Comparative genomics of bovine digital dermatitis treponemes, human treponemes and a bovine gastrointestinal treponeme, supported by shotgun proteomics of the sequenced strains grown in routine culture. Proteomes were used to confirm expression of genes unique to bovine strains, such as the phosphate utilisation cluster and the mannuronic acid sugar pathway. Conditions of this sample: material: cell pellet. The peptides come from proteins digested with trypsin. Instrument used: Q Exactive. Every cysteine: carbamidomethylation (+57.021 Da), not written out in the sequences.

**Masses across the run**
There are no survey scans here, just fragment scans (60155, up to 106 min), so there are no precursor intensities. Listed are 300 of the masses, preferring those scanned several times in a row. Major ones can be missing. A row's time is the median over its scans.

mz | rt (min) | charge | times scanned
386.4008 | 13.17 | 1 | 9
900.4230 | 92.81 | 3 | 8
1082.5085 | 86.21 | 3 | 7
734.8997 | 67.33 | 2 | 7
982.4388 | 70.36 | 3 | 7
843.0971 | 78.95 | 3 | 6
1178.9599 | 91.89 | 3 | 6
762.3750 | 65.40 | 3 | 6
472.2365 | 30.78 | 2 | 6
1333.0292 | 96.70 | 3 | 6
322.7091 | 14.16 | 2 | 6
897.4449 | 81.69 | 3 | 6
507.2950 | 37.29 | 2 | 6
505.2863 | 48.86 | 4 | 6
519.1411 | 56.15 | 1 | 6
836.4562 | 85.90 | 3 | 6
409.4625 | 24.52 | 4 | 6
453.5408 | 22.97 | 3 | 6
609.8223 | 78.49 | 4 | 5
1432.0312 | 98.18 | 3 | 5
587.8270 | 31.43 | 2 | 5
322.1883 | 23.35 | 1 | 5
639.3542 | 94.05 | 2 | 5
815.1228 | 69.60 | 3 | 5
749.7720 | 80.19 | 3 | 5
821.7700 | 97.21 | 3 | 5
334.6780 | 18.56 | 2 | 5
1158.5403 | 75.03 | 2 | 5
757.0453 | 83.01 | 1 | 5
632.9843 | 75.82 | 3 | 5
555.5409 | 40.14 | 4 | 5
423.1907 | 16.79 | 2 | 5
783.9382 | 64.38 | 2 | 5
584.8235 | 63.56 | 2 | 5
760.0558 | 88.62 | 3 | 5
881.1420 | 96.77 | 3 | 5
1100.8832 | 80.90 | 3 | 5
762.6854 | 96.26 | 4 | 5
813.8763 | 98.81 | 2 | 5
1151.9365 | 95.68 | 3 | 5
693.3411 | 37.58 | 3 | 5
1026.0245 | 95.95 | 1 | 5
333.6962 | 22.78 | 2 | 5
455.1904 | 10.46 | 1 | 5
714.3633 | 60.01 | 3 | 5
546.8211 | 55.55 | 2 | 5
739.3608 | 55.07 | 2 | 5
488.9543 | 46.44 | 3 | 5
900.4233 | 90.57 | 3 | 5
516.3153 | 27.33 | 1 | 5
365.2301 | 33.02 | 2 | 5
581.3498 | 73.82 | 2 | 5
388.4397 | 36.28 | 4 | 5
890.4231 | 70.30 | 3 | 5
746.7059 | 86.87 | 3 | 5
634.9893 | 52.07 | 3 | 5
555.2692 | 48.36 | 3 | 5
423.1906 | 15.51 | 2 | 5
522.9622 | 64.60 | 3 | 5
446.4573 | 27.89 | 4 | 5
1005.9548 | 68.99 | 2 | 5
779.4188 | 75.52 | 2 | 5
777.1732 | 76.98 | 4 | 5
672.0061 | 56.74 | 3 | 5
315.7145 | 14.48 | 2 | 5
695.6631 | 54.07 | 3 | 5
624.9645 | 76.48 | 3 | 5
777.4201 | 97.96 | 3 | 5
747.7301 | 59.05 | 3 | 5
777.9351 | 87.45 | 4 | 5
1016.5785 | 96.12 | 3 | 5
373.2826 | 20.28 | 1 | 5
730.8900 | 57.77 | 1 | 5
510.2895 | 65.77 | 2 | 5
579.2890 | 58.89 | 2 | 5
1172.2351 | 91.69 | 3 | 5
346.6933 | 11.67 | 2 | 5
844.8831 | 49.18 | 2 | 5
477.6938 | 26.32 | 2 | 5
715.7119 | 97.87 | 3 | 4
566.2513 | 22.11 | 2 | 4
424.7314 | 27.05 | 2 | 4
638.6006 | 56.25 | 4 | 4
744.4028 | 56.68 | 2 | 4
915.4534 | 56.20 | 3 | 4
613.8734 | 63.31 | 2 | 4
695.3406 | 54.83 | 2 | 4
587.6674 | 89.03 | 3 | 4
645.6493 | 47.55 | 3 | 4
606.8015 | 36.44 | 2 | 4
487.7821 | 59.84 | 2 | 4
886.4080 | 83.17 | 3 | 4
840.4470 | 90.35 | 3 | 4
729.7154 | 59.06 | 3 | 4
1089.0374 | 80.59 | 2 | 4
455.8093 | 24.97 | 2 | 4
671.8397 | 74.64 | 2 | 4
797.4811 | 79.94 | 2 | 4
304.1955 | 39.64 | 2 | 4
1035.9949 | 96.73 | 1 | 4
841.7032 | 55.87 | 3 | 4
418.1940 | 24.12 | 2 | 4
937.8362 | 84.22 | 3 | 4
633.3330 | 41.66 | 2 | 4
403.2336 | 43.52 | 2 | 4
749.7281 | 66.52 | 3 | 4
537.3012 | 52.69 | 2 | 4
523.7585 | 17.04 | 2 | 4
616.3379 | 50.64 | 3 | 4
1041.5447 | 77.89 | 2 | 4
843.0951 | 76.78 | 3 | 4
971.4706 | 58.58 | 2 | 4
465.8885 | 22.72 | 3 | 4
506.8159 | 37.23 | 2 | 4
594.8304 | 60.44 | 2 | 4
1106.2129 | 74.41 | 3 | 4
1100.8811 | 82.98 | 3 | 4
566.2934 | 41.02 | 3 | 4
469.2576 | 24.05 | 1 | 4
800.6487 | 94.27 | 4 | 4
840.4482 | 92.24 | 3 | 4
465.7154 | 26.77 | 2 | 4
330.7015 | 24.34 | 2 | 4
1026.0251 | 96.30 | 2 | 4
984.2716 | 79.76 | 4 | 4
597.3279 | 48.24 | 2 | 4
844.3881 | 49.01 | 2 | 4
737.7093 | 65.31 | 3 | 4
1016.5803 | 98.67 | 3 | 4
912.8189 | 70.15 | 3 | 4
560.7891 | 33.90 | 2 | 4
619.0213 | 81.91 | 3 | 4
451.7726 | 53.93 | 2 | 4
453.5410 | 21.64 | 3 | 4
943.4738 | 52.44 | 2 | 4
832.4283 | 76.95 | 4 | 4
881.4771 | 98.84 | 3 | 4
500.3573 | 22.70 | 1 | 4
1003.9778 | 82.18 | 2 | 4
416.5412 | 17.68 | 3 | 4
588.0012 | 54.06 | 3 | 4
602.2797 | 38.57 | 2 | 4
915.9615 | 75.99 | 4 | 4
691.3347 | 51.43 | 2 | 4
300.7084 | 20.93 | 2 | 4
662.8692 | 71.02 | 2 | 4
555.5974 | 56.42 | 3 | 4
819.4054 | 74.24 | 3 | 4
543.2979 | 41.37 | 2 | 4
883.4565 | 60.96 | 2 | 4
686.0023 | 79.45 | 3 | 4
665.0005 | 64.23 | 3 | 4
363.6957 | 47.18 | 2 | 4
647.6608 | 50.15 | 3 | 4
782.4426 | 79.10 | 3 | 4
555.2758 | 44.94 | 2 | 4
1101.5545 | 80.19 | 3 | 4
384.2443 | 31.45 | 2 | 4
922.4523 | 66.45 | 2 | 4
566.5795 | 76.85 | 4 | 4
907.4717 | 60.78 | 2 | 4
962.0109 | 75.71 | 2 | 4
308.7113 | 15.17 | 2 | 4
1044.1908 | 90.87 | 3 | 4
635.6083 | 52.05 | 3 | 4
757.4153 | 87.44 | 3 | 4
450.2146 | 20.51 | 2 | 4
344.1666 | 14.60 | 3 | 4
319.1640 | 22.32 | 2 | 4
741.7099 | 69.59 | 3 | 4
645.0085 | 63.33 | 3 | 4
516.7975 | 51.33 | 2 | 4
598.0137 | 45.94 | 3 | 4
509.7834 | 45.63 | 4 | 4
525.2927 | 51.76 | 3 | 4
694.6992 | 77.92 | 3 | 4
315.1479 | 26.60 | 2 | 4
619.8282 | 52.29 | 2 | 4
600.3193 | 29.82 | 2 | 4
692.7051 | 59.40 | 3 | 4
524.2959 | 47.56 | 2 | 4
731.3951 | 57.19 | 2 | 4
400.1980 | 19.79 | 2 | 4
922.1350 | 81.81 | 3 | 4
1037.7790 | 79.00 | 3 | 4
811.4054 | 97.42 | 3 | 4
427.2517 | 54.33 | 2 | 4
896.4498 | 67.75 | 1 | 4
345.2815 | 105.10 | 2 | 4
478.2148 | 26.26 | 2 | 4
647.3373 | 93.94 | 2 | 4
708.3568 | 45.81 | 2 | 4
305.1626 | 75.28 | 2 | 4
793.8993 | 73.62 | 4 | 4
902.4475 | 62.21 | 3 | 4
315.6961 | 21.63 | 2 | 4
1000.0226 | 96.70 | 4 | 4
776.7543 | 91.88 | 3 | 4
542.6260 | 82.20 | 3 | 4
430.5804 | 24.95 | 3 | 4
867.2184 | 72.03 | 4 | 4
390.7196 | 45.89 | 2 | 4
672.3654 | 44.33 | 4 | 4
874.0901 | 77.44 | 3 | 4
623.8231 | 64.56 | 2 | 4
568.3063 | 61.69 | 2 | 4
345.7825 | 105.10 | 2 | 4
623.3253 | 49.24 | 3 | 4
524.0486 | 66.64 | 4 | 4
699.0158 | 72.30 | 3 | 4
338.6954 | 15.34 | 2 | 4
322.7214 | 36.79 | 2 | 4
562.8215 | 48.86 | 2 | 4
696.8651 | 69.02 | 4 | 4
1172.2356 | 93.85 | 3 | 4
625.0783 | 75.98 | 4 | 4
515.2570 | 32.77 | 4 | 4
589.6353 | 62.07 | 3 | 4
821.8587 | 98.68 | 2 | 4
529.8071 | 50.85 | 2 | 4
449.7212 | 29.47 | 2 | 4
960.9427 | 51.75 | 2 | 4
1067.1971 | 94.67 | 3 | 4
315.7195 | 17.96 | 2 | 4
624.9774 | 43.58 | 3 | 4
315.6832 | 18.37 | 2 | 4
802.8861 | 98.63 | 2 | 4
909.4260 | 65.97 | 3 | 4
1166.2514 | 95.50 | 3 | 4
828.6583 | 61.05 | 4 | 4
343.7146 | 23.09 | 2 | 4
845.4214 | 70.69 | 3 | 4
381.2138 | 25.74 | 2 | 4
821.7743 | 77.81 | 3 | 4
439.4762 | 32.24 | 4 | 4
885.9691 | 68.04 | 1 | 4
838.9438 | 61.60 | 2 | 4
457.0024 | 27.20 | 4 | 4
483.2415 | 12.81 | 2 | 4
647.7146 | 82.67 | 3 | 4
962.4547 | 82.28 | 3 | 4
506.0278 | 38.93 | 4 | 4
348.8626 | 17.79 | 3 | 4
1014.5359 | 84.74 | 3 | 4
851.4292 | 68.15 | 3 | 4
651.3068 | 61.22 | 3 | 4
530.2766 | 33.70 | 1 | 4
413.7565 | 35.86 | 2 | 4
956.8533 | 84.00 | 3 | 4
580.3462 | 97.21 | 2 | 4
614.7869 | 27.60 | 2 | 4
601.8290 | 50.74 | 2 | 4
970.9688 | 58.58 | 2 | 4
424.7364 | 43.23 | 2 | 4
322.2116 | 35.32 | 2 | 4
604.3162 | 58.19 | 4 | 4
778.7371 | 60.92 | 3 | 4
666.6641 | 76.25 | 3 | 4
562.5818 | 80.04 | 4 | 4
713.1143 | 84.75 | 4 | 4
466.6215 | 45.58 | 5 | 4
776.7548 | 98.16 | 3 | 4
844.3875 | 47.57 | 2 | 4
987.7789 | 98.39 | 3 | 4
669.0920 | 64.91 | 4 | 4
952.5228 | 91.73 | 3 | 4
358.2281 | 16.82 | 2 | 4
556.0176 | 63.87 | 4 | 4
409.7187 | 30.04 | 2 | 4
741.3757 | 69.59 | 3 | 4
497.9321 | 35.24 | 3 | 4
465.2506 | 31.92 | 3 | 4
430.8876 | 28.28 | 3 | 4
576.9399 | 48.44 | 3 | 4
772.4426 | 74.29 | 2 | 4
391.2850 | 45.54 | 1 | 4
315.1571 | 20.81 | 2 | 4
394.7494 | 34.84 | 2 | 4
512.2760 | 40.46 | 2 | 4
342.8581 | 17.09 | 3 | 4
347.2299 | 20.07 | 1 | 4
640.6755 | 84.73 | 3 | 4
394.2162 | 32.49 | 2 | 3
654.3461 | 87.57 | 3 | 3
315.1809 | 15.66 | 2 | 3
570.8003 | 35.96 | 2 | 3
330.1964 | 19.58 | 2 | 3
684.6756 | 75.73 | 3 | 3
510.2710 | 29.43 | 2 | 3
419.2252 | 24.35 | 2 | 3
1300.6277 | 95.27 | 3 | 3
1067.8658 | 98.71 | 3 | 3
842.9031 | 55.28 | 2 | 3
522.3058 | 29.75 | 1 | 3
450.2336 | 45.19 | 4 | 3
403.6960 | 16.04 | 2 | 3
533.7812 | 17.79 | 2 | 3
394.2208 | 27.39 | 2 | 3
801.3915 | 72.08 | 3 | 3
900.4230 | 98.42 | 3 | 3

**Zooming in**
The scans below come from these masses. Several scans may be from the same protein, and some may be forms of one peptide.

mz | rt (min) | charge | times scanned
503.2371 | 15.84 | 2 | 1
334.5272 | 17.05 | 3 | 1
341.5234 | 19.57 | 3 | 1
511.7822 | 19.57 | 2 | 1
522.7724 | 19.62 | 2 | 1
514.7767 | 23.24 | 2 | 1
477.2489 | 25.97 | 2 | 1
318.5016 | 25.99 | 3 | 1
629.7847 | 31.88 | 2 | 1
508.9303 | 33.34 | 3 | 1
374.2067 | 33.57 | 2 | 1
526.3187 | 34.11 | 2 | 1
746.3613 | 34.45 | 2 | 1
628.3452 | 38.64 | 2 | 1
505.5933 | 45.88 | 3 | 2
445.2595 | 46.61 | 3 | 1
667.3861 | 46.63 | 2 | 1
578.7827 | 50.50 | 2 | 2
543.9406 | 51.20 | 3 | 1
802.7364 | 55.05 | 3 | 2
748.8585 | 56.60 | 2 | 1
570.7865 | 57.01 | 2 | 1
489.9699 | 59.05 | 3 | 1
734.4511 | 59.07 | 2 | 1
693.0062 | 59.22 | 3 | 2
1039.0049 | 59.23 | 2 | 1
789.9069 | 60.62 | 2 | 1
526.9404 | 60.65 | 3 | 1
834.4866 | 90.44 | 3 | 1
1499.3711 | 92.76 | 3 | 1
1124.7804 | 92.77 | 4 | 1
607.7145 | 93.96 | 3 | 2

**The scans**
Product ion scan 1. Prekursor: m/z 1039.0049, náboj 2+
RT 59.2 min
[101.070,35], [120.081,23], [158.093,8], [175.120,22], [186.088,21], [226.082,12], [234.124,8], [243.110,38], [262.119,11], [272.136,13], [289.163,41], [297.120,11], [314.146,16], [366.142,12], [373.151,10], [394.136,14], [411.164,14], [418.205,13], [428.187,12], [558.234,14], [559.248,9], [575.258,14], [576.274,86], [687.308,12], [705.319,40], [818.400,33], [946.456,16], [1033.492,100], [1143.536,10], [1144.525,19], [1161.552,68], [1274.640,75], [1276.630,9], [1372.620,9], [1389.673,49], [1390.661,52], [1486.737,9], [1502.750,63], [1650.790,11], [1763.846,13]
Rank 1: ANQNFLDLQSQLEGTENR
Confidence: near certain
Other contenders: none
Protein: LemA family protein (lemA, A0A0B7H0X4, Treponema phagedenis)
Identified fragments:
101.070 → imm(Q)
120.081 → imm(F)
158.093 → a2
175.120 → y1
186.088 → b2
234.124 → int(NF-CO)
243.110 → int(NQ)
262.119 → int(NF)
272.136 → y2-NH3
289.163 → y2
297.120 → b3-NH3
314.146 → b3
411.164 → b4-NH3
418.205 → y3
428.187 → b4
558.234 → b5-NH3
559.248 → y5-NH3
575.258 → b5
576.274 → y5
687.308 → y6-H2O
705.319 → y6
818.400 → y7
946.456 → y8
1033.492 → y9
1143.536 → y10-H2O
1144.525 → y10-NH3
1161.552 → y10
1274.640 → y11
1372.620 → y12-NH3
1389.673 → y12
1502.750 → y13
1763.846 → y15

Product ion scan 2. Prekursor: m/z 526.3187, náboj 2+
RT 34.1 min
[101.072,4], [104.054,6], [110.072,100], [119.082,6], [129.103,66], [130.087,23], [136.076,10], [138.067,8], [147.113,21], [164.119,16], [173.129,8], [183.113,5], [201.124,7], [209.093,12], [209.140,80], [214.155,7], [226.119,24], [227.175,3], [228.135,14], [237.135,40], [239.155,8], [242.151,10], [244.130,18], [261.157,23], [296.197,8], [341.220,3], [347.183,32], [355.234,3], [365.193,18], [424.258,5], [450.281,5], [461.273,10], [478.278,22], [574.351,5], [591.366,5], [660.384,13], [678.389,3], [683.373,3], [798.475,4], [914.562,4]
Rank 1: HVQILSLNK
Confidence: near certain
Other contenders: none
Protein: Uncharacterized protein (TPHV1_30148, A0A0B7GUT2, Treponema phagedenis)
Identified fragments:
101.072 → imm(Q)
110.072 → imm(H)
129.103 → y1-H2O
130.087 → y1-NH3
147.113 → y1
173.129 → int(LS-CO)
183.113 → int(LS-H2O)
201.124 → int(LS)
209.140 → a2
214.155 → int(QI-CO)
227.175 → int(IL)
228.135 → int(VQ)
237.135 → b2
242.151 → int(QI)
244.130 → y2-NH3
261.157 → y2
341.220 → int(VQI)
347.183 → b3-H2O
355.234 → int(QIL)
365.193 → b3
450.281 → a4
461.273 → y4
478.278 → b4
574.351 → y5
591.366 → b5
660.384 → b6-H2O
678.389 → b6
798.475 → y7-NH3
914.562 → y8

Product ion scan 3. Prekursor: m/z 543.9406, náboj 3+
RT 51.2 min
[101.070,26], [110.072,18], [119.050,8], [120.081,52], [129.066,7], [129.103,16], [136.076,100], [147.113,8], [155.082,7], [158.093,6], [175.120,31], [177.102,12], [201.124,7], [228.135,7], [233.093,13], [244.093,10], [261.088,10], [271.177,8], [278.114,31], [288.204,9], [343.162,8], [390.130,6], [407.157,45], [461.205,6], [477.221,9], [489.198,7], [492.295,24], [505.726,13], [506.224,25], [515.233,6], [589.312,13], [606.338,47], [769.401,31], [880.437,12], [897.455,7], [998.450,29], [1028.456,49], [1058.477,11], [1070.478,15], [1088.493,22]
Rank 1: YNEVVQQYNGFIR
Confidence: near certain
Other contenders: none
Protein: LemA family protein (lemA, A0A0B7H0X4, Treponema phagedenis)
Identified fragments:
101.070 → imm(Q)
120.081 → imm(F)
136.076 → imm(Y)
158.093 → y1-NH3
175.120 → y1
228.135 → int(VQ)
244.093 → int(NE)
261.088 → b2-NH3
271.177 → y2-NH3
278.114 → b2
288.204 → y2
343.162 → int(NEV)
390.130 → b3-NH3
407.157 → b3
489.198 → b4-NH3
492.295 → y4
506.224 → b4
589.312 → y5-NH3
606.338 → y5
769.401 → y6
880.437 → y7-NH3
897.455 → y7

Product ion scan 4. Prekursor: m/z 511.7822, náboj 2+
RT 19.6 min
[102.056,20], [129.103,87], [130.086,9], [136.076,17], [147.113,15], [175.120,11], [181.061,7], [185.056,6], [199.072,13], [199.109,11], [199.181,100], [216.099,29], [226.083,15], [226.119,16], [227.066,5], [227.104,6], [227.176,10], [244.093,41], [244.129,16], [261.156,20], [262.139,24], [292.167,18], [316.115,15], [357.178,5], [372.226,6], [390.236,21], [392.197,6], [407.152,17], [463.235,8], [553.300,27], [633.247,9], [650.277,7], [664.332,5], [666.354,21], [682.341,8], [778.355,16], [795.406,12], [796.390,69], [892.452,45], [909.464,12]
Rank 1: LINEYKDK
Confidence: near certain
Other contenders: none
Protein: Glutaconyl-CoA decarboxylase subunit alpha (FUT82_03405, A0AAE6ITU4, Treponema phagedenis)
Identified fragments:
102.056 → imm(E)
129.103 → y1-H2O
130.086 → y1-NH3
136.076 → imm(Y)
147.113 → y1
199.181 → a2
216.099 → int(NE-CO)
226.083 → int(NE-H2O)
227.176 → b2
244.093 → int(NE)
244.129 → y2-H2O
262.139 → y2
292.167 → int(YK)
357.178 → int(INE)
372.226 → y3-H2O
390.236 → y3
553.300 → y4
664.332 → y5-H2O
682.341 → y5
796.390 → y6
909.464 → y7

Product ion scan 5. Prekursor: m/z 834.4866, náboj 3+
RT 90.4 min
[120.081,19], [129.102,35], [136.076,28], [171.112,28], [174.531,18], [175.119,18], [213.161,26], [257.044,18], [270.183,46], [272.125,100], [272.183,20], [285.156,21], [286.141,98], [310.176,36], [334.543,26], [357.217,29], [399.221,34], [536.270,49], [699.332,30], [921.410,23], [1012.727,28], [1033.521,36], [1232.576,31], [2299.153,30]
Rank 1: VDGLLVGIVANVQGLLLKYPEYK
Confidence: toss-up
Other contenders: none
Protein: Glutaconyl-CoA decarboxylase subunit alpha (FUT82_03405, A0AAE6ITU4, Treponema phagedenis), if the peptide is right
Identified fragments:
129.102 → y1-H2O
136.076 → imm(Y)
270.183 → int(LVG)
272.125 → b3
285.156 → int(VAN)
286.141 → int(DGL)
310.176 → y2
399.221 → int(DGLL)
536.270 → y4
699.332 → y5

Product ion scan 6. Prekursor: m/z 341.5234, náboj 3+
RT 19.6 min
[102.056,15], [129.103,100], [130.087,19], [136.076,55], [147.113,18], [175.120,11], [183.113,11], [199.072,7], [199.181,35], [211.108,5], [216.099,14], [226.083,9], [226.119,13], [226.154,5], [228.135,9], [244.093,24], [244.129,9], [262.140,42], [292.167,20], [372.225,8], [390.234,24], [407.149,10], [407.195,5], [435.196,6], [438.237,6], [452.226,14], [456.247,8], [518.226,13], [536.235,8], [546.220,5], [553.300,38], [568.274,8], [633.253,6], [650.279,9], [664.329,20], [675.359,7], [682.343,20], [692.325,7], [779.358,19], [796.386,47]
Same neutral mass as scan 4, at another charge and at about the same time. Recurring here: that scan's y1, y2, y3, y4, y5 and y6.
Rank 1: LINEYKDK
Confidence: near certain
Other contenders: none
Protein: Glutaconyl-CoA decarboxylase subunit alpha (FUT82_03405, A0AAE6ITU4, Treponema phagedenis)
Identified fragments:
102.056 → imm(E)
129.103 → y1-H2O
130.087 → y1-NH3
136.076 → imm(Y)
147.113 → y1
199.181 → a2
216.099 → int(NE-CO)
226.083 → int(NE-H2O)
228.135 → int(IN)
244.093 → int(NE)
244.129 → y2-H2O
262.140 → y2
292.167 → int(YK)
372.225 → y3-H2O
390.234 → y3
407.195 → int(YKD)
536.235 → int(EYKD)
553.300 → y4
664.329 → y5-H2O
682.343 → y5
779.358 → y6-NH3
796.386 → y6

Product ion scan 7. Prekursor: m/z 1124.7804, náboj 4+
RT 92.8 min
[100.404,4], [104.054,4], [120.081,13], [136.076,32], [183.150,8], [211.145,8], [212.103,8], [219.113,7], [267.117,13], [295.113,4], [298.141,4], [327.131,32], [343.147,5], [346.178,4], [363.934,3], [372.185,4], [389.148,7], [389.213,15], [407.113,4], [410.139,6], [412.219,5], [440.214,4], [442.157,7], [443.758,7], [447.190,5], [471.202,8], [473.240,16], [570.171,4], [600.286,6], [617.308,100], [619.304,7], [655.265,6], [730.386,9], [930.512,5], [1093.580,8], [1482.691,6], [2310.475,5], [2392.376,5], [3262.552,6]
Rank 1: YMDCLPAYDLEFFRVDEPTEPLFDPNDLYSLLPMNQK
Confidence: toss-up
Other contenders: none
Protein: Glutaconyl-CoA decarboxylase subunit alpha (FUT82_03405, A0AAE6ITU4, Treponema phagedenis), if the peptide is right
Identified fragments:
104.054 → imm(M)
120.081 → imm(F)
136.076 → imm(Y)
183.150 → int(LP-CO)
211.145 → int(LP)
212.103 → int(PN)
267.117 → a2
295.113 → b2
327.131 → int(DPN)
343.147 → int(PMN)
372.185 → y3-NH3
389.148 → int(DCL)
389.213 → y3
410.139 → b3
440.214 → int(PNDL)
442.157 → int(DPND)
447.190 → int(PAYD)
471.202 → int(PMNQ)
473.240 → int(PLFD)
570.171 → b4
600.286 → y5-NH3
617.308 → y5
730.386 → y6
930.512 → y8
1093.580 → y9

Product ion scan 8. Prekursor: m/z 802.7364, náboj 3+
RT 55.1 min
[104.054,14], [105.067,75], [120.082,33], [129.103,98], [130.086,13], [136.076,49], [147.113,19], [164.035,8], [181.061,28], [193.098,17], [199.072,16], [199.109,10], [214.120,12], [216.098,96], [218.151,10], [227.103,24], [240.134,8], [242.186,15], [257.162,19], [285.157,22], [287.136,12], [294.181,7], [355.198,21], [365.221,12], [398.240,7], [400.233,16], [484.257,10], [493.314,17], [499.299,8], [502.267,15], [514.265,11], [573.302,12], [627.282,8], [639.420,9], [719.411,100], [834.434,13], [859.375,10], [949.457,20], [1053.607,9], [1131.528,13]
Rank 1: SQAGGVIKIDEDMLDDPEKFAK
Confidence: very likely
Other contenders: none
Protein: LemA family protein (lemA, A0A0B7H0X4, Treponema phagedenis)
Identified fragments:
104.054 → imm(M)
120.082 → imm(F)
129.103 → y1-H2O
130.086 → y1-NH3
147.113 → y1
199.072 → b2-NH3
199.109 → int(PE-CO)
214.120 → int(GGV)
216.098 → b2
218.151 → y2
227.103 → int(PE)
242.186 → int(IK)
285.157 → int(AGGV)
287.136 → b3
355.198 → int(PEK)
365.221 → y3
493.314 → y4
502.267 → int(PEKF)
573.302 → int(PEKFA)
719.411 → y6
834.434 → y7
949.457 → y8

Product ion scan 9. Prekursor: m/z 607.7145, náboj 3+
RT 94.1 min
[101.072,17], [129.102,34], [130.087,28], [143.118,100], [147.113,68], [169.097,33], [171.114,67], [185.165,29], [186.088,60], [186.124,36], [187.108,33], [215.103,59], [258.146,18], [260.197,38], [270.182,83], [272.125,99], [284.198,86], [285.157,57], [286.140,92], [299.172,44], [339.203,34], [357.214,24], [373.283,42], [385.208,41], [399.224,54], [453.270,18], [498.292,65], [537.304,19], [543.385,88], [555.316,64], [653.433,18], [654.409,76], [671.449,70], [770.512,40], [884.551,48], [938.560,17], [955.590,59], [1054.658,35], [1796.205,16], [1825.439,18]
Rank 1: VDGLLVGIVANVQGLLLK
Confidence: near certain
Other contenders: none
Protein: Glutaconyl-CoA decarboxylase subunit alpha (FUT82_03405, A0AAE6ITU4, Treponema phagedenis)
Identified fragments:
101.072 → imm(Q)
129.102 → y1-H2O
130.087 → y1-NH3
143.118 → int(GL-CO)
147.113 → y1
171.114 → int(GL)
186.088 → int(AN)
187.108 → a2
215.103 → b2
260.197 → y2
270.182 → int(LVG)
272.125 → b3
284.198 → int(GLL)
285.157 → int(VAN)
286.140 → int(DGL)
299.172 → int(QGL)
357.214 → a4
373.283 → y3
385.208 → b4
399.224 → int(DGLL)
498.292 → b5
543.385 → y5
654.409 → y6-NH3
671.449 → y6
770.512 → y7
884.551 → y8
938.560 → y9-NH3
955.590 → y9
1054.658 → y10

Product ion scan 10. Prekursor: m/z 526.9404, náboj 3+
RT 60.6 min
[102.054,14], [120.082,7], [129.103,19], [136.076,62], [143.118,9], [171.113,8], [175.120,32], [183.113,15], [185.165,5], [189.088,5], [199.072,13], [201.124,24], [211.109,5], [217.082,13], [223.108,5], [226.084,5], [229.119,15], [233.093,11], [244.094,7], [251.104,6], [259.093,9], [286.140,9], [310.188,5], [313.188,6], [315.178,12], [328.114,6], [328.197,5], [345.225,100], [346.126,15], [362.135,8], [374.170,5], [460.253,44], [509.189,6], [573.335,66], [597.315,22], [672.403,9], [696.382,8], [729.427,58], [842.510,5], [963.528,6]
Rank 1: EVYSEEIGVLDGIR
Confidence: near certain
Other contenders: none
Protein: Glutaconyl-CoA decarboxylase subunit alpha (FUT82_03405, A0AAE6ITU4, Treponema phagedenis)
Identified fragments:
102.054 → a1
136.076 → imm(Y)
143.118 → int(IG-CO)
171.113 → int(IG)
175.120 → y1
189.088 → int(SE-CO)
199.072 → int(SE-H2O)
201.124 → a2
211.109 → b2-H2O
217.082 → int(SE)
223.108 → int(YS-CO)
229.119 → b2
233.093 → int(YS-H2O)
251.104 → int(YS)
259.093 → int(EE)
286.140 → int(LDG)
328.114 → int(SEE-H2O)
328.197 → y3-NH3
345.225 → y3
346.126 → int(SEE)
374.170 → b3-H2O
460.253 → y4
509.189 → int(YSEE)
573.335 → y5
672.403 → y6
729.427 → y7
842.510 → y8

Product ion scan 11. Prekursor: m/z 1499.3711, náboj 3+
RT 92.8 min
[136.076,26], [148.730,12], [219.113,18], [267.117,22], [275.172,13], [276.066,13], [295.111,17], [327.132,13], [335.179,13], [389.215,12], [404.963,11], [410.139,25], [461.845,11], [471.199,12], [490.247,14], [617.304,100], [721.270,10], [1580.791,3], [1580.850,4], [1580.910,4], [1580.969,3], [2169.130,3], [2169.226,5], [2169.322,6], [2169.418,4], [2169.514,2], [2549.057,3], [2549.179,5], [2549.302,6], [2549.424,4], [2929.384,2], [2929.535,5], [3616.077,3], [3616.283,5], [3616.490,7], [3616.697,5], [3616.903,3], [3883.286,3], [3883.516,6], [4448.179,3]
Rank 1: YMDCLPAYDLEFFRVDEPTEPLFDPNDLYSLLPMNQK
Confidence: toss-up
Other contenders: none
Protein: Glutaconyl-CoA decarboxylase subunit alpha (FUT82_03405, A0AAE6ITU4, Treponema phagedenis), if the peptide is right
Identified fragments:
136.076 → imm(Y)
267.117 → a2
275.172 → y2
276.066 → int(DC)
295.111 → b2
327.132 → int(DPN)
389.215 → y3
410.139 → b3
617.304 → y5

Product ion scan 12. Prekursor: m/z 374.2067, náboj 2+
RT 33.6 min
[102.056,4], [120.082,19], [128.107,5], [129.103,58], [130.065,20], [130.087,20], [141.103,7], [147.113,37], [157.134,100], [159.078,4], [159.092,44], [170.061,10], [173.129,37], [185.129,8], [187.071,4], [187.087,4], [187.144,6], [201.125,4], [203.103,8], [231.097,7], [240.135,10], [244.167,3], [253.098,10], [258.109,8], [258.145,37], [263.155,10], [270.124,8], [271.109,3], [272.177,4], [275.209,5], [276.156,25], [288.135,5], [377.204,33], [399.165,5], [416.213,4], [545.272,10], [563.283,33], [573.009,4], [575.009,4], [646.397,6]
Rank 1: no peptide assigned

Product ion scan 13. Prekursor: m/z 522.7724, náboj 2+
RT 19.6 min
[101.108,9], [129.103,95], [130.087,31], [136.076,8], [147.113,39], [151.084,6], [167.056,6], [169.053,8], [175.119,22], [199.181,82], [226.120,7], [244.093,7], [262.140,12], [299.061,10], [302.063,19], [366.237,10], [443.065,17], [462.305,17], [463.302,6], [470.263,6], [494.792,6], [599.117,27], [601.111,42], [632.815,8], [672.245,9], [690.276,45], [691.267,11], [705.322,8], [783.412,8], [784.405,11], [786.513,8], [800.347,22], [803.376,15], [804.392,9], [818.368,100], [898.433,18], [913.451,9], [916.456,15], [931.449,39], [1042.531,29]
Compared with scan 4, this peptide measures about 21.98 Da heavier. Shared peaks include scan 4's y1 and y2. Moved by the same mass: that scan's y6 to 818.368, y7 to 931.449.
Rank 1: LINEYKDK + a sodium ion in place of a proton (+21.982 Da) (site open)
Confidence: very likely
Other contenders: none
Protein: Glutaconyl-CoA decarboxylase subunit alpha (FUT82_03405, A0AAE6ITU4, Treponema phagedenis)
Identified fragments:
101.108 → imm(K)
129.103 → y1-H2O
130.087 → y1-NH3
136.076 → imm(Y)
147.113 → y1
199.181 → a2
262.140 → y2
783.412 → b6
800.347 → y6-H2O
818.368 → y6
898.433 → b7
913.451 → y7-H2O
931.449 → y7

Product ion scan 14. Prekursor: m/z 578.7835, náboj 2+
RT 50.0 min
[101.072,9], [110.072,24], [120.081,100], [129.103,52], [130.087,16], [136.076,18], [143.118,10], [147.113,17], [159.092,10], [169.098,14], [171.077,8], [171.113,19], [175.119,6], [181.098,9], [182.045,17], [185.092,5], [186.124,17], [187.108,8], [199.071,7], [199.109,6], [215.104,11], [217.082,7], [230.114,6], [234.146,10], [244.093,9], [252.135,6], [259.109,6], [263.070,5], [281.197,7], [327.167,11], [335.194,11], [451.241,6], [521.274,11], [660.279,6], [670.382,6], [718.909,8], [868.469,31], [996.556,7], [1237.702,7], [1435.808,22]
Rank 1: DM(ox)SYAELLAK
Confidence: very likely
Other contenders: none
Protein: Large ribosomal subunit protein uL29 (rpmC, A0A0B7GXN8, Treponema phagedenis)
Identified fragments:
129.103 → y1-H2O
130.087 → y1-NH3
136.076 → imm(Y)
147.113 → y1
199.071 → b2-CH4SO
263.070 → b2
521.274 → y9++
Likely interfering peptide: VDTTDQFAPTAGIKPLHWTSK (4+), giving b2 215.104, y2 234.146, y3 335.194, b6 660.279, y7 868.469, y8 996.556, y11 1237.702, y13 1435.808

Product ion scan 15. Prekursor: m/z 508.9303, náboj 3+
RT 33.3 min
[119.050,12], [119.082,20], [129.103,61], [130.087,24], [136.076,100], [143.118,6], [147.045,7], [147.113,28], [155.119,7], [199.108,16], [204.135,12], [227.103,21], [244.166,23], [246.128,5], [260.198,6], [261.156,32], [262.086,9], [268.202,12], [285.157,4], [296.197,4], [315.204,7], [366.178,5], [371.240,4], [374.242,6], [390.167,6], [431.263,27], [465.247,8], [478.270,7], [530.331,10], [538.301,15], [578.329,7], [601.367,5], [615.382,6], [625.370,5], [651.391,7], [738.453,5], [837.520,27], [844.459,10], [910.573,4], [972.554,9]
Rank 1: YPEYKENAVGIGGK
Confidence: near certain
Other contenders: none
Protein: Glutaconyl-CoA decarboxylase subunit alpha (FUT82_03405, A0AAE6ITU4, Treponema phagedenis)
Identified fragments:
129.103 → y1-H2O
130.087 → y1-NH3
136.076 → imm(Y)
147.113 → y1
199.108 → int(PE-CO)
204.135 → y2
227.103 → int(PE)
261.156 → y3
285.157 → int(NAV)
374.242 → y4
390.167 → b3
431.263 → y5
478.270 → y10-NH3++
530.331 → y6
601.367 → y7
844.459 → y9
972.554 → y10

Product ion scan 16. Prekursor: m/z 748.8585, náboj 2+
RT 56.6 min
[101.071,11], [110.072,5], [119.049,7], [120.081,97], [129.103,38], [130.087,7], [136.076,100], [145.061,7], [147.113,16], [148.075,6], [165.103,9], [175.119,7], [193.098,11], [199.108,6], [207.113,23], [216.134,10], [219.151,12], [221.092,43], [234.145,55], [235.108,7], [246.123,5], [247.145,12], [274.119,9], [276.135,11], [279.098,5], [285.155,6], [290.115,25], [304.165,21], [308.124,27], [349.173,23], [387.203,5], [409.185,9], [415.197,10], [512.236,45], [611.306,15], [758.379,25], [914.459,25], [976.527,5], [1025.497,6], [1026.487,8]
Rank 1: YGSFQGVFVYDSK
Confidence: near certain
Other contenders: none
Protein: Uncharacterized protein (TPHV1_30148, A0A0B7GUT2, Treponema phagedenis)
Identified fragments:
101.071 → imm(Q)
120.081 → imm(F)
129.103 → y1-H2O
130.087 → y1-NH3
136.076 → imm(Y)
145.061 → int(GS)
147.113 → y1
193.098 → a2
207.113 → int(SF-CO)
216.134 → y2-H2O
219.151 → int(VF-CO)
221.092 → b2
234.145 → y2
235.108 → int(SF)
247.145 → int(VF)
276.135 → int(FQ)
279.098 → int(YD)
285.155 → int(QGV)
290.115 → b3-H2O
304.165 → int(GVF)
308.124 → b3
349.173 → y3
512.236 → y4
611.306 → y5
758.379 → y6
914.459 → y8
1025.497 → y9-NH3

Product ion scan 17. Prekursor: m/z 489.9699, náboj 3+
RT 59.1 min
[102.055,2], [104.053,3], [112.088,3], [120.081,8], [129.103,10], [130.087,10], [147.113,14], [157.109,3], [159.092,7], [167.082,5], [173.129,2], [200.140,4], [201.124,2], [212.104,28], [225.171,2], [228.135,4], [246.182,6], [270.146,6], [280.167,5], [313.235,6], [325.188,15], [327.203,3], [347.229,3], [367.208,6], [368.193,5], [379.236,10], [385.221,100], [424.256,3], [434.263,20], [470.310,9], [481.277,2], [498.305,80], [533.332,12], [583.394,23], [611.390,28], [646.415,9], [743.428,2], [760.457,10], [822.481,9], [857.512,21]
Rank 1: RLDLIPNLVSTVK
Confidence: near certain
Other contenders: none
Protein: LemA family protein (lemA, A0A0B7H0X4, Treponema phagedenis)
Identified fragments:
112.088 → imm(R-NH3)
129.103 → y1-H2O
130.087 → y1-NH3
147.113 → y1
173.129 → int(TV-CO)
200.140 → int(NL-CO)
201.124 → int(TV)
212.104 → int(PN)
228.135 → int(NL)
246.182 → y2
325.188 → int(IPN)
327.203 → int(NLV)
347.229 → y3
367.208 → b3-H2O
368.193 → b3-NH3
385.221 → b3
424.256 → int(PNLV)
434.263 → y4
470.310 → a4
481.277 → b4-NH3
498.305 → b4
533.332 → y5
583.394 → a5
611.390 → b5
646.415 → y6
743.428 → y7-NH3
760.457 → y7
822.481 → b7
857.512 → y8

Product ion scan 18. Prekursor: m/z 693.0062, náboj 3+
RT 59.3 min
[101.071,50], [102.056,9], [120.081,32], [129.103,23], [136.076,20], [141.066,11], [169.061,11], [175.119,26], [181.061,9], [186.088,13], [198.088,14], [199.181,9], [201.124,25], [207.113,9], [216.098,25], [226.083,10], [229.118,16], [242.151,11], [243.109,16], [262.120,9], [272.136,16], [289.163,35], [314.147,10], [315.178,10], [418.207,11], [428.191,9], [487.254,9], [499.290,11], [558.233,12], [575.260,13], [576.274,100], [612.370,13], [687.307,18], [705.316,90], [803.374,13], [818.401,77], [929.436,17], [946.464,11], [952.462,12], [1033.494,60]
Same neutral mass as scan 1, in a different charge state and at about the same time. The peaks in common include that scan's y1, y2, y3, y5, y6, y7, y8 and y9.
Rank 1: ANQNFLDLQSQLEGTENR
Confidence: near certain
Other contenders: none
Protein: LemA family protein (lemA, A0A0B7H0X4, Treponema phagedenis)
Identified fragments:
101.071 → imm(Q)
102.056 → imm(E)
120.081 → imm(F)
169.061 → b2-NH3
175.119 → y1
186.088 → b2
198.088 → int(QS-H2O)
201.124 → int(LD-CO)
216.098 → int(QS)
229.118 → int(LD)
242.151 → int(LQ)
243.109 → int(NQ)
262.120 → int(NF)
272.136 → y2-NH3
289.163 → y2
314.147 → b3
418.207 → y3
428.191 → b4
558.233 → b5-NH3
575.260 → b5
576.274 → y5
687.307 → y6-H2O
705.316 → y6
803.374 → b7
818.401 → y7
929.436 → y8-NH3
946.464 → y8
1033.494 → y9

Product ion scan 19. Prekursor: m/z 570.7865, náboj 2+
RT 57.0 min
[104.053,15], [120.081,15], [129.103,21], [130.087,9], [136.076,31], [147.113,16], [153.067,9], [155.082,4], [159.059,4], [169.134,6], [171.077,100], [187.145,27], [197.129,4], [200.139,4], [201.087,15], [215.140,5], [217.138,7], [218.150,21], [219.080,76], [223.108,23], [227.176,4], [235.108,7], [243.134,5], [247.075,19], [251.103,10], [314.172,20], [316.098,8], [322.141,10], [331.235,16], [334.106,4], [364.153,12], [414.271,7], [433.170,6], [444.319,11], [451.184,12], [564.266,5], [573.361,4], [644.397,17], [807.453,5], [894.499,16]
Rank 1: DMSYAELLAK
Confidence: near certain
Other contenders: none
Protein: Large ribosomal subunit protein uL29 (rpmC, A0A0B7GXN8, Treponema phagedenis)
Identified fragments:
104.053 → imm(M)
129.103 → y1-H2O
130.087 → y1-NH3
136.076 → imm(Y)
147.113 → y1
200.139 → y2-H2O
201.087 → int(AE)
215.140 → int(EL-CO)
218.150 → y2
219.080 → a2
223.108 → int(SY-CO)
227.176 → int(LL)
235.108 → int(YA)
243.134 → int(EL)
247.075 → b2
251.103 → int(SY)
314.172 → int(AEL)
316.098 → b3-H2O
322.141 → int(SYA)
331.235 → y3
334.106 → b3
364.153 → int(YAE)
444.319 → y4
451.184 → int(SYAE)
573.361 → y5
644.397 → y6
894.499 → y8

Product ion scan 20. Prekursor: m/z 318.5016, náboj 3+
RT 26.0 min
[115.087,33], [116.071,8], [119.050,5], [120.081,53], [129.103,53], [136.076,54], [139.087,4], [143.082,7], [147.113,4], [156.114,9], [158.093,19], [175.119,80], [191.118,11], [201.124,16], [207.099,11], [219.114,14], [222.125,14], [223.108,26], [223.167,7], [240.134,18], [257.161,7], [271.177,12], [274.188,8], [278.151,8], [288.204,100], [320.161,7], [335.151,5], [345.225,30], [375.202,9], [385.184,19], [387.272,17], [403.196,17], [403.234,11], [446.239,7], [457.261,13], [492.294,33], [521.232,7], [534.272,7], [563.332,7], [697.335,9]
Rank 1: QKYMDLR
Confidence: near certain
Other contenders: none
Protein: Large ribosomal subunit protein uL29 (rpmC, A0A0B7GXN8, Treponema phagedenis)
Identified fragments:
136.076 → imm(Y)
158.093 → y1-NH3
175.119 → y1
240.134 → b2-NH3
257.161 → b2
271.177 → y2-NH3
288.204 → y2
403.196 → b3-NH3
403.234 → y3
534.272 → y4
697.335 → y5

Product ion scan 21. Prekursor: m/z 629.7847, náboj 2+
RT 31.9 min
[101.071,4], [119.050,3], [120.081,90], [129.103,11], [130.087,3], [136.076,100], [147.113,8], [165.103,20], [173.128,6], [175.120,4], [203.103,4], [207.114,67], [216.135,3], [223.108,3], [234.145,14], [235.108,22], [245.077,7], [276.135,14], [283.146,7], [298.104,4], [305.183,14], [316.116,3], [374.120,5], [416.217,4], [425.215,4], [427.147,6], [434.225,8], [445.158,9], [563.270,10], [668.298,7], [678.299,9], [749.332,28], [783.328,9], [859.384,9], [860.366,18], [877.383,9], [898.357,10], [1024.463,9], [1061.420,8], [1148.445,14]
Rank 1: AYFQADEEASK
Confidence: near certain
Other contenders: none
Protein: LemA family protein (lemA, A0A0B7H0X4, Treponema phagedenis)
Identified fragments:
101.071 → imm(Q)
120.081 → imm(F)
129.103 → y1-H2O
130.087 → y1-NH3
136.076 → imm(Y)
147.113 → y1
207.114 → a2
216.135 → y2-H2O
234.145 → y2
235.108 → b2
245.077 → int(DE)
276.135 → int(FQ)
298.104 → int(ADE-H2O)
305.183 → y3
316.116 → int(ADE)
374.120 → int(DEE)
416.217 → y4-H2O
434.225 → y4
445.158 → int(ADEE)
563.270 → y5
678.299 → y6
749.332 → y7
859.384 → y8-H2O
860.366 → y8-NH3
1024.463 → y9

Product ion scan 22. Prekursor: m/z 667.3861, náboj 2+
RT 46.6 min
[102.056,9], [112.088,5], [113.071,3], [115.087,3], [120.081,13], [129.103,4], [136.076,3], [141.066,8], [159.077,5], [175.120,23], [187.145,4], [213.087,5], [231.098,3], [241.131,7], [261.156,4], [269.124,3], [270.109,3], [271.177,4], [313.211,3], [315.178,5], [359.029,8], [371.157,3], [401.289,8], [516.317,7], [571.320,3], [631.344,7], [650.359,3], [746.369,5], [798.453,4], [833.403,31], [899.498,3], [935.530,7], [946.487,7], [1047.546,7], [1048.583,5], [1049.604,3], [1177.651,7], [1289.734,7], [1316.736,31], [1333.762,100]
Rank 1: REIATINTFLR
Confidence: near certain
Other contenders: none
Protein: Large ribosomal subunit protein uL29 (rpmC, A0A0B7GXN8, Treponema phagedenis)
Identified fragments:
102.056 → imm(E)
112.088 → imm(R-NH3)
120.081 → imm(F)
175.120 → y1
269.124 → b2-NH3
271.177 → y2-NH3
571.320 → b5
650.359 → y5
798.453 → b7
899.498 → b8
935.530 → y8
1177.651 → y10
1333.762 → precursor
Likely interfering peptide: GTETLSDDDLLR (2+), giving b2 159.077, y3 401.289, y4 516.317, y5 631.344, y6 746.369, y7 833.403, y8 946.487

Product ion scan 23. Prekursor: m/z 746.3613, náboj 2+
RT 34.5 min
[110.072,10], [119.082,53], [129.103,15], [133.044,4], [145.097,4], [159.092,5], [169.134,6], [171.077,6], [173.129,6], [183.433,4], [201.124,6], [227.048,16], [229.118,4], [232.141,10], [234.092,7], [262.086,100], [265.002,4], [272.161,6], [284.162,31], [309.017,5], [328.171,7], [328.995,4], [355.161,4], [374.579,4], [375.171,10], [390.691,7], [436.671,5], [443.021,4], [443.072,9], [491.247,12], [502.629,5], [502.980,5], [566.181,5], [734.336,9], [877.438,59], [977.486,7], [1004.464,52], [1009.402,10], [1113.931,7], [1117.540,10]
Rank 1: TCILGGGVNETNEK
Confidence: very likely
Other contenders: none
Protein: Phage tail sheath protein (FUT82_04800, A0AAE6M6F9, Treponema phagedenis)
Identified fragments:
129.103 → y1-H2O
133.044 → imm(C(cam))
234.092 → a2
262.086 → b2
375.171 → b3
491.247 → y4
734.336 → y6
1004.464 → y10
1117.540 → y11

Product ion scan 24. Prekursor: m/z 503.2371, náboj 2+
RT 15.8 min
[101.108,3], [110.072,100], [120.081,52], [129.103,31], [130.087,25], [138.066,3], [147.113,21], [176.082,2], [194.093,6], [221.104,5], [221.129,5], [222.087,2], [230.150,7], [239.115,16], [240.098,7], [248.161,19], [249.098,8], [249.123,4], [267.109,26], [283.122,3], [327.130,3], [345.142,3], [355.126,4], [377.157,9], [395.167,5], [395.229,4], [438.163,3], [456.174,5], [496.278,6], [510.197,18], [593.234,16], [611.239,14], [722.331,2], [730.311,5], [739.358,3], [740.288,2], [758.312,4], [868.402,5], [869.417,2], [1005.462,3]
Rank 1: HEQDTFTK
Confidence: near certain
Other contenders: none
Protein: LemA family protein (lemA, A0A0B7H0X4, Treponema phagedenis)
Identified fragments:
101.108 → imm(K)
110.072 → imm(H)
120.081 → imm(F)
129.103 → y1-H2O
130.087 → y1-NH3
147.113 → y1
221.129 → int(TF-CO)
230.150 → y2-H2O
239.115 → a2
248.161 → y2
249.098 → b2-H2O
249.123 → int(TF)
267.109 → b2
327.130 → int(QDT-H2O)
345.142 → int(QDT)
377.157 → b3-H2O
395.167 → b3
395.229 → y3
496.278 → y4
510.197 → b4
593.234 → b5-H2O
611.239 → b5
722.331 → y6-NH3
730.311 → a6
739.358 → y6
758.312 → b6
868.402 → y7
1005.462 → precursor

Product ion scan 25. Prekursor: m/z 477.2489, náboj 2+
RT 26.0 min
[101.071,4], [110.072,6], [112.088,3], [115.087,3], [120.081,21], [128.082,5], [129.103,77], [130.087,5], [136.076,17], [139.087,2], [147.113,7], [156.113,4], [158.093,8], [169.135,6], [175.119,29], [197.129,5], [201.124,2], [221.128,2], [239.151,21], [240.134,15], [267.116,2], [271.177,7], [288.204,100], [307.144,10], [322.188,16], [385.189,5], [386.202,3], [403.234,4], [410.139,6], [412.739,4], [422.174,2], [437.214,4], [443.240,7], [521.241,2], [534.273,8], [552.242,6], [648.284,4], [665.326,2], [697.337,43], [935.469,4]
Same neutral mass as scan 20, in a different charge state and at about the same time. Shared peaks include that scan's y1, y2, y3, y4 and y5.
Rank 1: QKYMDLR
Confidence: near certain
Other contenders: none
Protein: Large ribosomal subunit protein uL29 (rpmC, A0A0B7GXN8, Treponema phagedenis)
Identified fragments:
101.071 → a1
112.088 → imm(R-NH3)
136.076 → imm(Y)
158.093 → y1-NH3
175.119 → y1
239.151 → b2-H2O
240.134 → b2-NH3
271.177 → y2-NH3
288.204 → y2
386.202 → y3-NH3
403.234 → y3
410.139 → int(YMD)
534.273 → y4
648.284 → b5-H2O
697.337 → y5

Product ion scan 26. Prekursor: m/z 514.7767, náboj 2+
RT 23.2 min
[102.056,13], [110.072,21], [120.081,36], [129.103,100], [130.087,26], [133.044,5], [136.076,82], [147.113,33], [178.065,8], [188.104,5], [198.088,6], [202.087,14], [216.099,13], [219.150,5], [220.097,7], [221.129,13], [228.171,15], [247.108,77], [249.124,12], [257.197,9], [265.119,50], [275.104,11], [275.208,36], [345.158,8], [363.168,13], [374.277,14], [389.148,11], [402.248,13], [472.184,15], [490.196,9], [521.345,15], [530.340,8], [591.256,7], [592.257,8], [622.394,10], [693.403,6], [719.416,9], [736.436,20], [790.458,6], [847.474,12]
Rank 1: EYNTFVKK
Confidence: near certain
Other contenders: none
Protein: Glutaconyl-CoA decarboxylase subunit alpha (FUT82_03405, A0AAE6ITU4, Treponema phagedenis)
Identified fragments:
102.056 → a1
120.081 → imm(F)
129.103 → y1-H2O
130.087 → y1-NH3
136.076 → imm(Y)
147.113 → y1
188.104 → int(NT-CO)
198.088 → int(NT-H2O)
216.099 → int(NT)
221.129 → int(TF-CO)
228.171 → int(VK)
249.124 → int(TF)
257.197 → y2-H2O
265.119 → a2
275.104 → b2-H2O
275.208 → y2
345.158 → int(NTF-H2O)
363.168 → int(NTF)
374.277 → y3
389.148 → b3-H2O
490.196 → b4-H2O
521.345 → y4
622.394 → y5
719.416 → y6-NH3
736.436 → y6

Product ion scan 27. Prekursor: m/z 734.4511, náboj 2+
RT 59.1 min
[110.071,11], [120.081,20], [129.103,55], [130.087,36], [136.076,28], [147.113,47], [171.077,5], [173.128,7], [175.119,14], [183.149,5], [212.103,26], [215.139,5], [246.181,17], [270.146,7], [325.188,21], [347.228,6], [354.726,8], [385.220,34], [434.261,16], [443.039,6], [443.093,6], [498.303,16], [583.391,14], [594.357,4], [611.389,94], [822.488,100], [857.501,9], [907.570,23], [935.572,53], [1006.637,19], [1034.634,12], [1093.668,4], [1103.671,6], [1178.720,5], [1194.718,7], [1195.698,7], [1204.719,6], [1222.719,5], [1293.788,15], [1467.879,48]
Same neutral mass as scan 17, in a different charge state and at about the same time. Recurring here: that scan's b4, b5, b7, y1, y2, y3, y4 and y8.
Rank 1: RLDLIPNLVSTVK
Confidence: near certain
Other contenders: none
Protein: LemA family protein (lemA, A0A0B7H0X4, Treponema phagedenis)
Identified fragments:
129.103 → y1-H2O
130.087 → y1-NH3
147.113 → y1
212.103 → int(PN)
246.181 → y2
325.188 → int(IPN)
347.228 → y3
354.726 → b6++
385.220 → b3
434.261 → y4
498.303 → b4
583.391 → a5
594.357 → b5-NH3
611.389 → b5
822.488 → b7
857.501 → y8
907.570 → a8
935.572 → b8
1006.637 → a9
1034.634 → b9
1103.671 → b10-H2O
1194.718 → a11
1204.719 → b11-H2O
1222.719 → b11
1293.788 → y12-H2O

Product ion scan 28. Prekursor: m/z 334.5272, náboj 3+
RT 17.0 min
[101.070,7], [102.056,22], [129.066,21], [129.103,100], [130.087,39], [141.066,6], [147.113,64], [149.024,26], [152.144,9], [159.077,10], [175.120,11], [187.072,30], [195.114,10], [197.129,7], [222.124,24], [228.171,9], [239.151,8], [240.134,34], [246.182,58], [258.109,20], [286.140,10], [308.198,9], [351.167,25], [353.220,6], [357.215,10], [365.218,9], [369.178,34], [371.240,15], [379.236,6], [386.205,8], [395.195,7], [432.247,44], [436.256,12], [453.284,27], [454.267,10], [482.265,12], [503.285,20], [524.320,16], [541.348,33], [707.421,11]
Rank 1: QKELAGEVK
Confidence: near certain
Other contenders: none
Protein: Large ribosomal subunit protein uL29 (rpmC, A0A0B7GXN8, Treponema phagedenis)
Identified fragments:
101.070 → a1
102.056 → imm(E)
129.066 → int(AG)
129.103 → y1-H2O
130.087 → y1-NH3
147.113 → y1
159.077 → int(GE-CO)
187.072 → int(GE)
228.171 → y2-H2O
239.151 → b2-H2O
240.134 → b2-NH3
246.182 → y2
258.109 → int(AGE)
286.140 → int(GEV)
357.215 → y3-H2O
369.178 → b3-NH3
386.205 → b3
432.247 → y4
482.265 → b4-NH3
503.285 → y5

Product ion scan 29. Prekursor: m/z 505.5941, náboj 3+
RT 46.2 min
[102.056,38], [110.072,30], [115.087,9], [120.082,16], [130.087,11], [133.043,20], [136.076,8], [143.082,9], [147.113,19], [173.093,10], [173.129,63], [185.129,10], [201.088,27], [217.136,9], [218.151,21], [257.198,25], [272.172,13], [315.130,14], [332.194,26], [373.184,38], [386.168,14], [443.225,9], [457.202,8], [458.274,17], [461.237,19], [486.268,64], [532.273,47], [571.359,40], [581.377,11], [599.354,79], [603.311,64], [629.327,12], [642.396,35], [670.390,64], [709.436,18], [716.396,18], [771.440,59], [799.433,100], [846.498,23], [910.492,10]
Rank 1: SICPFHQM(ox)LLPR
Confidence: toss-up
Other contenders: none
Protein: Glutaconyl-CoA decarboxylase subunit alpha (FUT82_03405, A0AAE6ITU4, Treponema phagedenis), if the peptide is right
Identified fragments:
110.072 → imm(H)
120.082 → imm(F)
133.043 → imm(C(cam))
173.129 → a2
272.172 → y2
581.377 → y5-CH4SO
709.436 → y6-CH4SO
846.498 → y7-CH4SO
910.492 → y7
Likely interfering peptide: RSELLAELAAENAK (3+), giving y1 147.113, y2 218.151, y3 332.194, b3 373.184, y4 461.237, b4 486.268, y5 532.273, b5 599.354, y6 603.311, b6 670.390, y7 716.396, b7 799.433

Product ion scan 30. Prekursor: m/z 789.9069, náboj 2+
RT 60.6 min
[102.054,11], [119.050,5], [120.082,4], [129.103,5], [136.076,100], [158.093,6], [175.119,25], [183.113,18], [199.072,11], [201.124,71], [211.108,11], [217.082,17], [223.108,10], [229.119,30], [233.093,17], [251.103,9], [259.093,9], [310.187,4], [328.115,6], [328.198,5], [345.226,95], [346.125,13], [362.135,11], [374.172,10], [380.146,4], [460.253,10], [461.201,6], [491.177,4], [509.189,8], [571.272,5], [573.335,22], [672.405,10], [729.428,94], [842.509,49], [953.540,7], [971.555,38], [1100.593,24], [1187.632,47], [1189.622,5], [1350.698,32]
Same neutral mass as scan 10, in a different charge state and at about the same time. Shared peaks include that scan's b2, y1, y3, y4, y5, y6, y7 and y8.
Rank 1: EVYSEEIGVLDGIR
Confidence: near certain
Other contenders: none
Protein: Glutaconyl-CoA decarboxylase subunit alpha (FUT82_03405, A0AAE6ITU4, Treponema phagedenis)
Identified fragments:
102.054 → a1
136.076 → imm(Y)
158.093 → y1-NH3
175.119 → y1
199.072 → int(SE-H2O)
201.124 → a2
211.108 → b2-H2O
217.082 → int(SE)
223.108 → int(YS-CO)
229.119 → b2
233.093 → int(YS-H2O)
251.103 → int(YS)
259.093 → int(EE)
328.115 → int(SEE-H2O)
328.198 → y3-NH3
345.226 → y3
346.125 → int(SEE)
362.135 → int(YSE-H2O)
374.172 → b3-H2O
380.146 → int(YSE)
460.253 → y4
461.201 → b4-H2O
509.189 → int(YSEE)
573.335 → y5
672.405 → y6
729.428 → y7
842.509 → y8
953.540 → y9-H2O
971.555 → y9
1100.593 → y10
1187.632 → y11
1350.698 → y12

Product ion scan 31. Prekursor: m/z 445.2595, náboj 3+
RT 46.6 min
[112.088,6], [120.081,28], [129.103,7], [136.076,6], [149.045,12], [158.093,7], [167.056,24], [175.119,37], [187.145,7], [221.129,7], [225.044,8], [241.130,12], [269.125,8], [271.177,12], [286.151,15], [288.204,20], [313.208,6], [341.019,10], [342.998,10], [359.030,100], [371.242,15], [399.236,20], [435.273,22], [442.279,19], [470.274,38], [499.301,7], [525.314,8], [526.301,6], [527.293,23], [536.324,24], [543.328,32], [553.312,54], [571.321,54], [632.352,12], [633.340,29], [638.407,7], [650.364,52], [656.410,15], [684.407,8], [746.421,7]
Same neutral mass as scan 22, at another charge and at about the same time. The peaks in common include that scan's b5, y1 and y5.
Rank 1: REIATINTFLR
Confidence: near certain
Other contenders: none
Protein: Large ribosomal subunit protein uL29 (rpmC, A0A0B7GXN8, Treponema phagedenis)
Identified fragments:
112.088 → imm(R-NH3)
120.081 → imm(F)
158.093 → y1-NH3
175.119 → y1
269.125 → b2-NH3
271.177 → y2-NH3
286.151 → b2
288.204 → y2
371.242 → a3
399.236 → b3
435.273 → y3
442.279 → a4
470.274 → b4
536.324 → y4
543.328 → a5
553.312 → b5-H2O
571.321 → b5
632.352 → y5-H2O
633.340 → y5-NH3
650.364 → y5
656.410 → a6
684.407 → b6
746.421 → y6-NH3

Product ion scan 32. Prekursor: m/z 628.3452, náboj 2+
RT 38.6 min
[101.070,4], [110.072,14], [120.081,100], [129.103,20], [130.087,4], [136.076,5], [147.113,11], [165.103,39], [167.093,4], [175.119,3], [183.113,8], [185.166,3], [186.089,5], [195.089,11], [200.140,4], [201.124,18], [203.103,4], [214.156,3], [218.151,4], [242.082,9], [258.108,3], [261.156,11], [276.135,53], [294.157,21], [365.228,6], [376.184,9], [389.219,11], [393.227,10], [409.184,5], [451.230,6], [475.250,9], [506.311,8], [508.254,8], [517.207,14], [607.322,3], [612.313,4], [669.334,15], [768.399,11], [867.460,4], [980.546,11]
Rank 1: FQLVVGHVDNK
Confidence: near certain
Other contenders: none
Protein: Large ribosomal subunit protein uL29 (rpmC, A0A0B7GXN8, Treponema phagedenis)
Identified fragments:
101.070 → imm(Q)
110.072 → imm(H)
120.081 → imm(F)
129.103 → y1-H2O
130.087 → y1-NH3
147.113 → y1
167.093 → int(GH-CO)
195.089 → int(GH)
261.156 → y2
276.135 → b2
294.157 → int(VGH)
376.184 → y3
389.219 → b3
393.227 → int(VVGH)
409.184 → int(GHVD)
475.250 → y4
612.313 → y5
669.334 → y6
768.399 → y7
980.546 → y9

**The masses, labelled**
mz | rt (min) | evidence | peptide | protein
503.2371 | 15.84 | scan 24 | HEQDTFTK | lemA
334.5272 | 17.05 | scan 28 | QKELAGEVK | rpmC
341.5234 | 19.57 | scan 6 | LINEYKDK | Glutaconyl-CoA decarboxylase subunit alpha (A0AAE6ITU4)
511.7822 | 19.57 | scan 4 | LINEYKDK | Glutaconyl-CoA decarboxylase subunit alpha (A0AAE6ITU4)
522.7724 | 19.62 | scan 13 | LINEYKDK with a sodium ion in place of a proton (+21.982 Da); the site is not settled | Glutaconyl-CoA decarboxylase subunit alpha (A0AAE6ITU4)
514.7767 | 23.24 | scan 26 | EYNTFVKK | Glutaconyl-CoA decarboxylase subunit alpha (A0AAE6ITU4)
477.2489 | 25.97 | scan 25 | QKYMDLR | rpmC
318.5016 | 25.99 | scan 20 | QKYMDLR | rpmC
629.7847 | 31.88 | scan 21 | AYFQADEEASK | lemA
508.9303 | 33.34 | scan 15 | YPEYKENAVGIGGK | Glutaconyl-CoA decarboxylase subunit alpha (A0AAE6ITU4)
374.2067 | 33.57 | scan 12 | unassigned | -
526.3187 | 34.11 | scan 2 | HVQILSLNK | Uncharacterized protein (A0A0B7GUT2)
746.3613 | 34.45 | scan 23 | TCILGGGVNETNEK | Phage tail sheath protein (A0AAE6M6F9)
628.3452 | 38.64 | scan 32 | FQLVVGHVDNK | rpmC
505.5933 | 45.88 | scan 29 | SICPFHQM(ox)LLPR (uncertain) | Glutaconyl-CoA decarboxylase subunit alpha (A0AAE6ITU4), if the peptide is right
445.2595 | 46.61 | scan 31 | REIATINTFLR | rpmC
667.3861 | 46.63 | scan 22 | REIATINTFLR | rpmC
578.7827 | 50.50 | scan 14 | DM(ox)SYAELLAK | rpmC
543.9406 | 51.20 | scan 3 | YNEVVQQYNGFIR | lemA
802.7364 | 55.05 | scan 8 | SQAGGVIKIDEDMLDDPEKFAK | lemA
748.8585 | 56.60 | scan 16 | YGSFQGVFVYDSK | Uncharacterized protein (A0A0B7GUT2)
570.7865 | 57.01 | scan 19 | DMSYAELLAK | rpmC
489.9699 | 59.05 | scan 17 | RLDLIPNLVSTVK | lemA
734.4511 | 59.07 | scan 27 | RLDLIPNLVSTVK | lemA
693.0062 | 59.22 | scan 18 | ANQNFLDLQSQLEGTENR | lemA
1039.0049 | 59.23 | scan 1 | ANQNFLDLQSQLEGTENR | lemA
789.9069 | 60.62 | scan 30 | EVYSEEIGVLDGIR | Glutaconyl-CoA decarboxylase subunit alpha (A0AAE6ITU4)
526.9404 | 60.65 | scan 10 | EVYSEEIGVLDGIR | Glutaconyl-CoA decarboxylase subunit alpha (A0AAE6ITU4)
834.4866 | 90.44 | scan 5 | VDGLLVGIVANVQGLLLKYPEYK (uncertain) | Glutaconyl-CoA decarboxylase subunit alpha (A0AAE6ITU4), if the peptide is right
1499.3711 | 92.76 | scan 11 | YMDCLPAYDLEFFRVDEPTEPLFDPNDLYSLLPMNQK (uncertain) | Glutaconyl-CoA decarboxylase subunit alpha (A0AAE6ITU4), if the peptide is right
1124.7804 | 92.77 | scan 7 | YMDCLPAYDLEFFRVDEPTEPLFDPNDLYSLLPMNQK (uncertain) | Glutaconyl-CoA decarboxylase subunit alpha (A0AAE6ITU4), if the peptide is right
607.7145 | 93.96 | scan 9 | VDGLLVGIVANVQGLLLK | Glutaconyl-CoA decarboxylase subunit alpha (A0AAE6ITU4)

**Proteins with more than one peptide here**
- Scans 1, 3, 8, 17, 18, 21, 24 and 27: 6 peptides of LemA family protein (lemA, A0A0B7H0X4, Treponema phagedenis). These scans cover residues 54-66, 71-78, 84-105, 132-149, 157-169 and 186-196 of its 202 residues.
- Scans 2 and 16: 2 peptides of Uncharacterized protein (TPHV1_30148, A0A0B7GUT2, Treponema phagedenis). These scans cover residues 57-65 and 97-109 of its 149 residues.
- Scans 4, 6, 9, 10, 13, 15, 26 and 30: 5 peptides of Glutaconyl-CoA decarboxylase subunit alpha (FUT82_03405, A0AAE6ITU4, Treponema phagedenis). These scans cover residues 266-279, 353-384, 518-525 and 578-585 of its 585 residues. Scans 5, 7, 11 and 29 may belong here too.
- Scans 14, 19, 20, 22, 25, 28, 31 and 32: 5 peptides of Large ribosomal subunit protein uL29 (rpmC, A0A0B7GXN8, Treponema phagedenis). These scans cover residues 8-17, 23-40 and 48-67 of its 67 residues.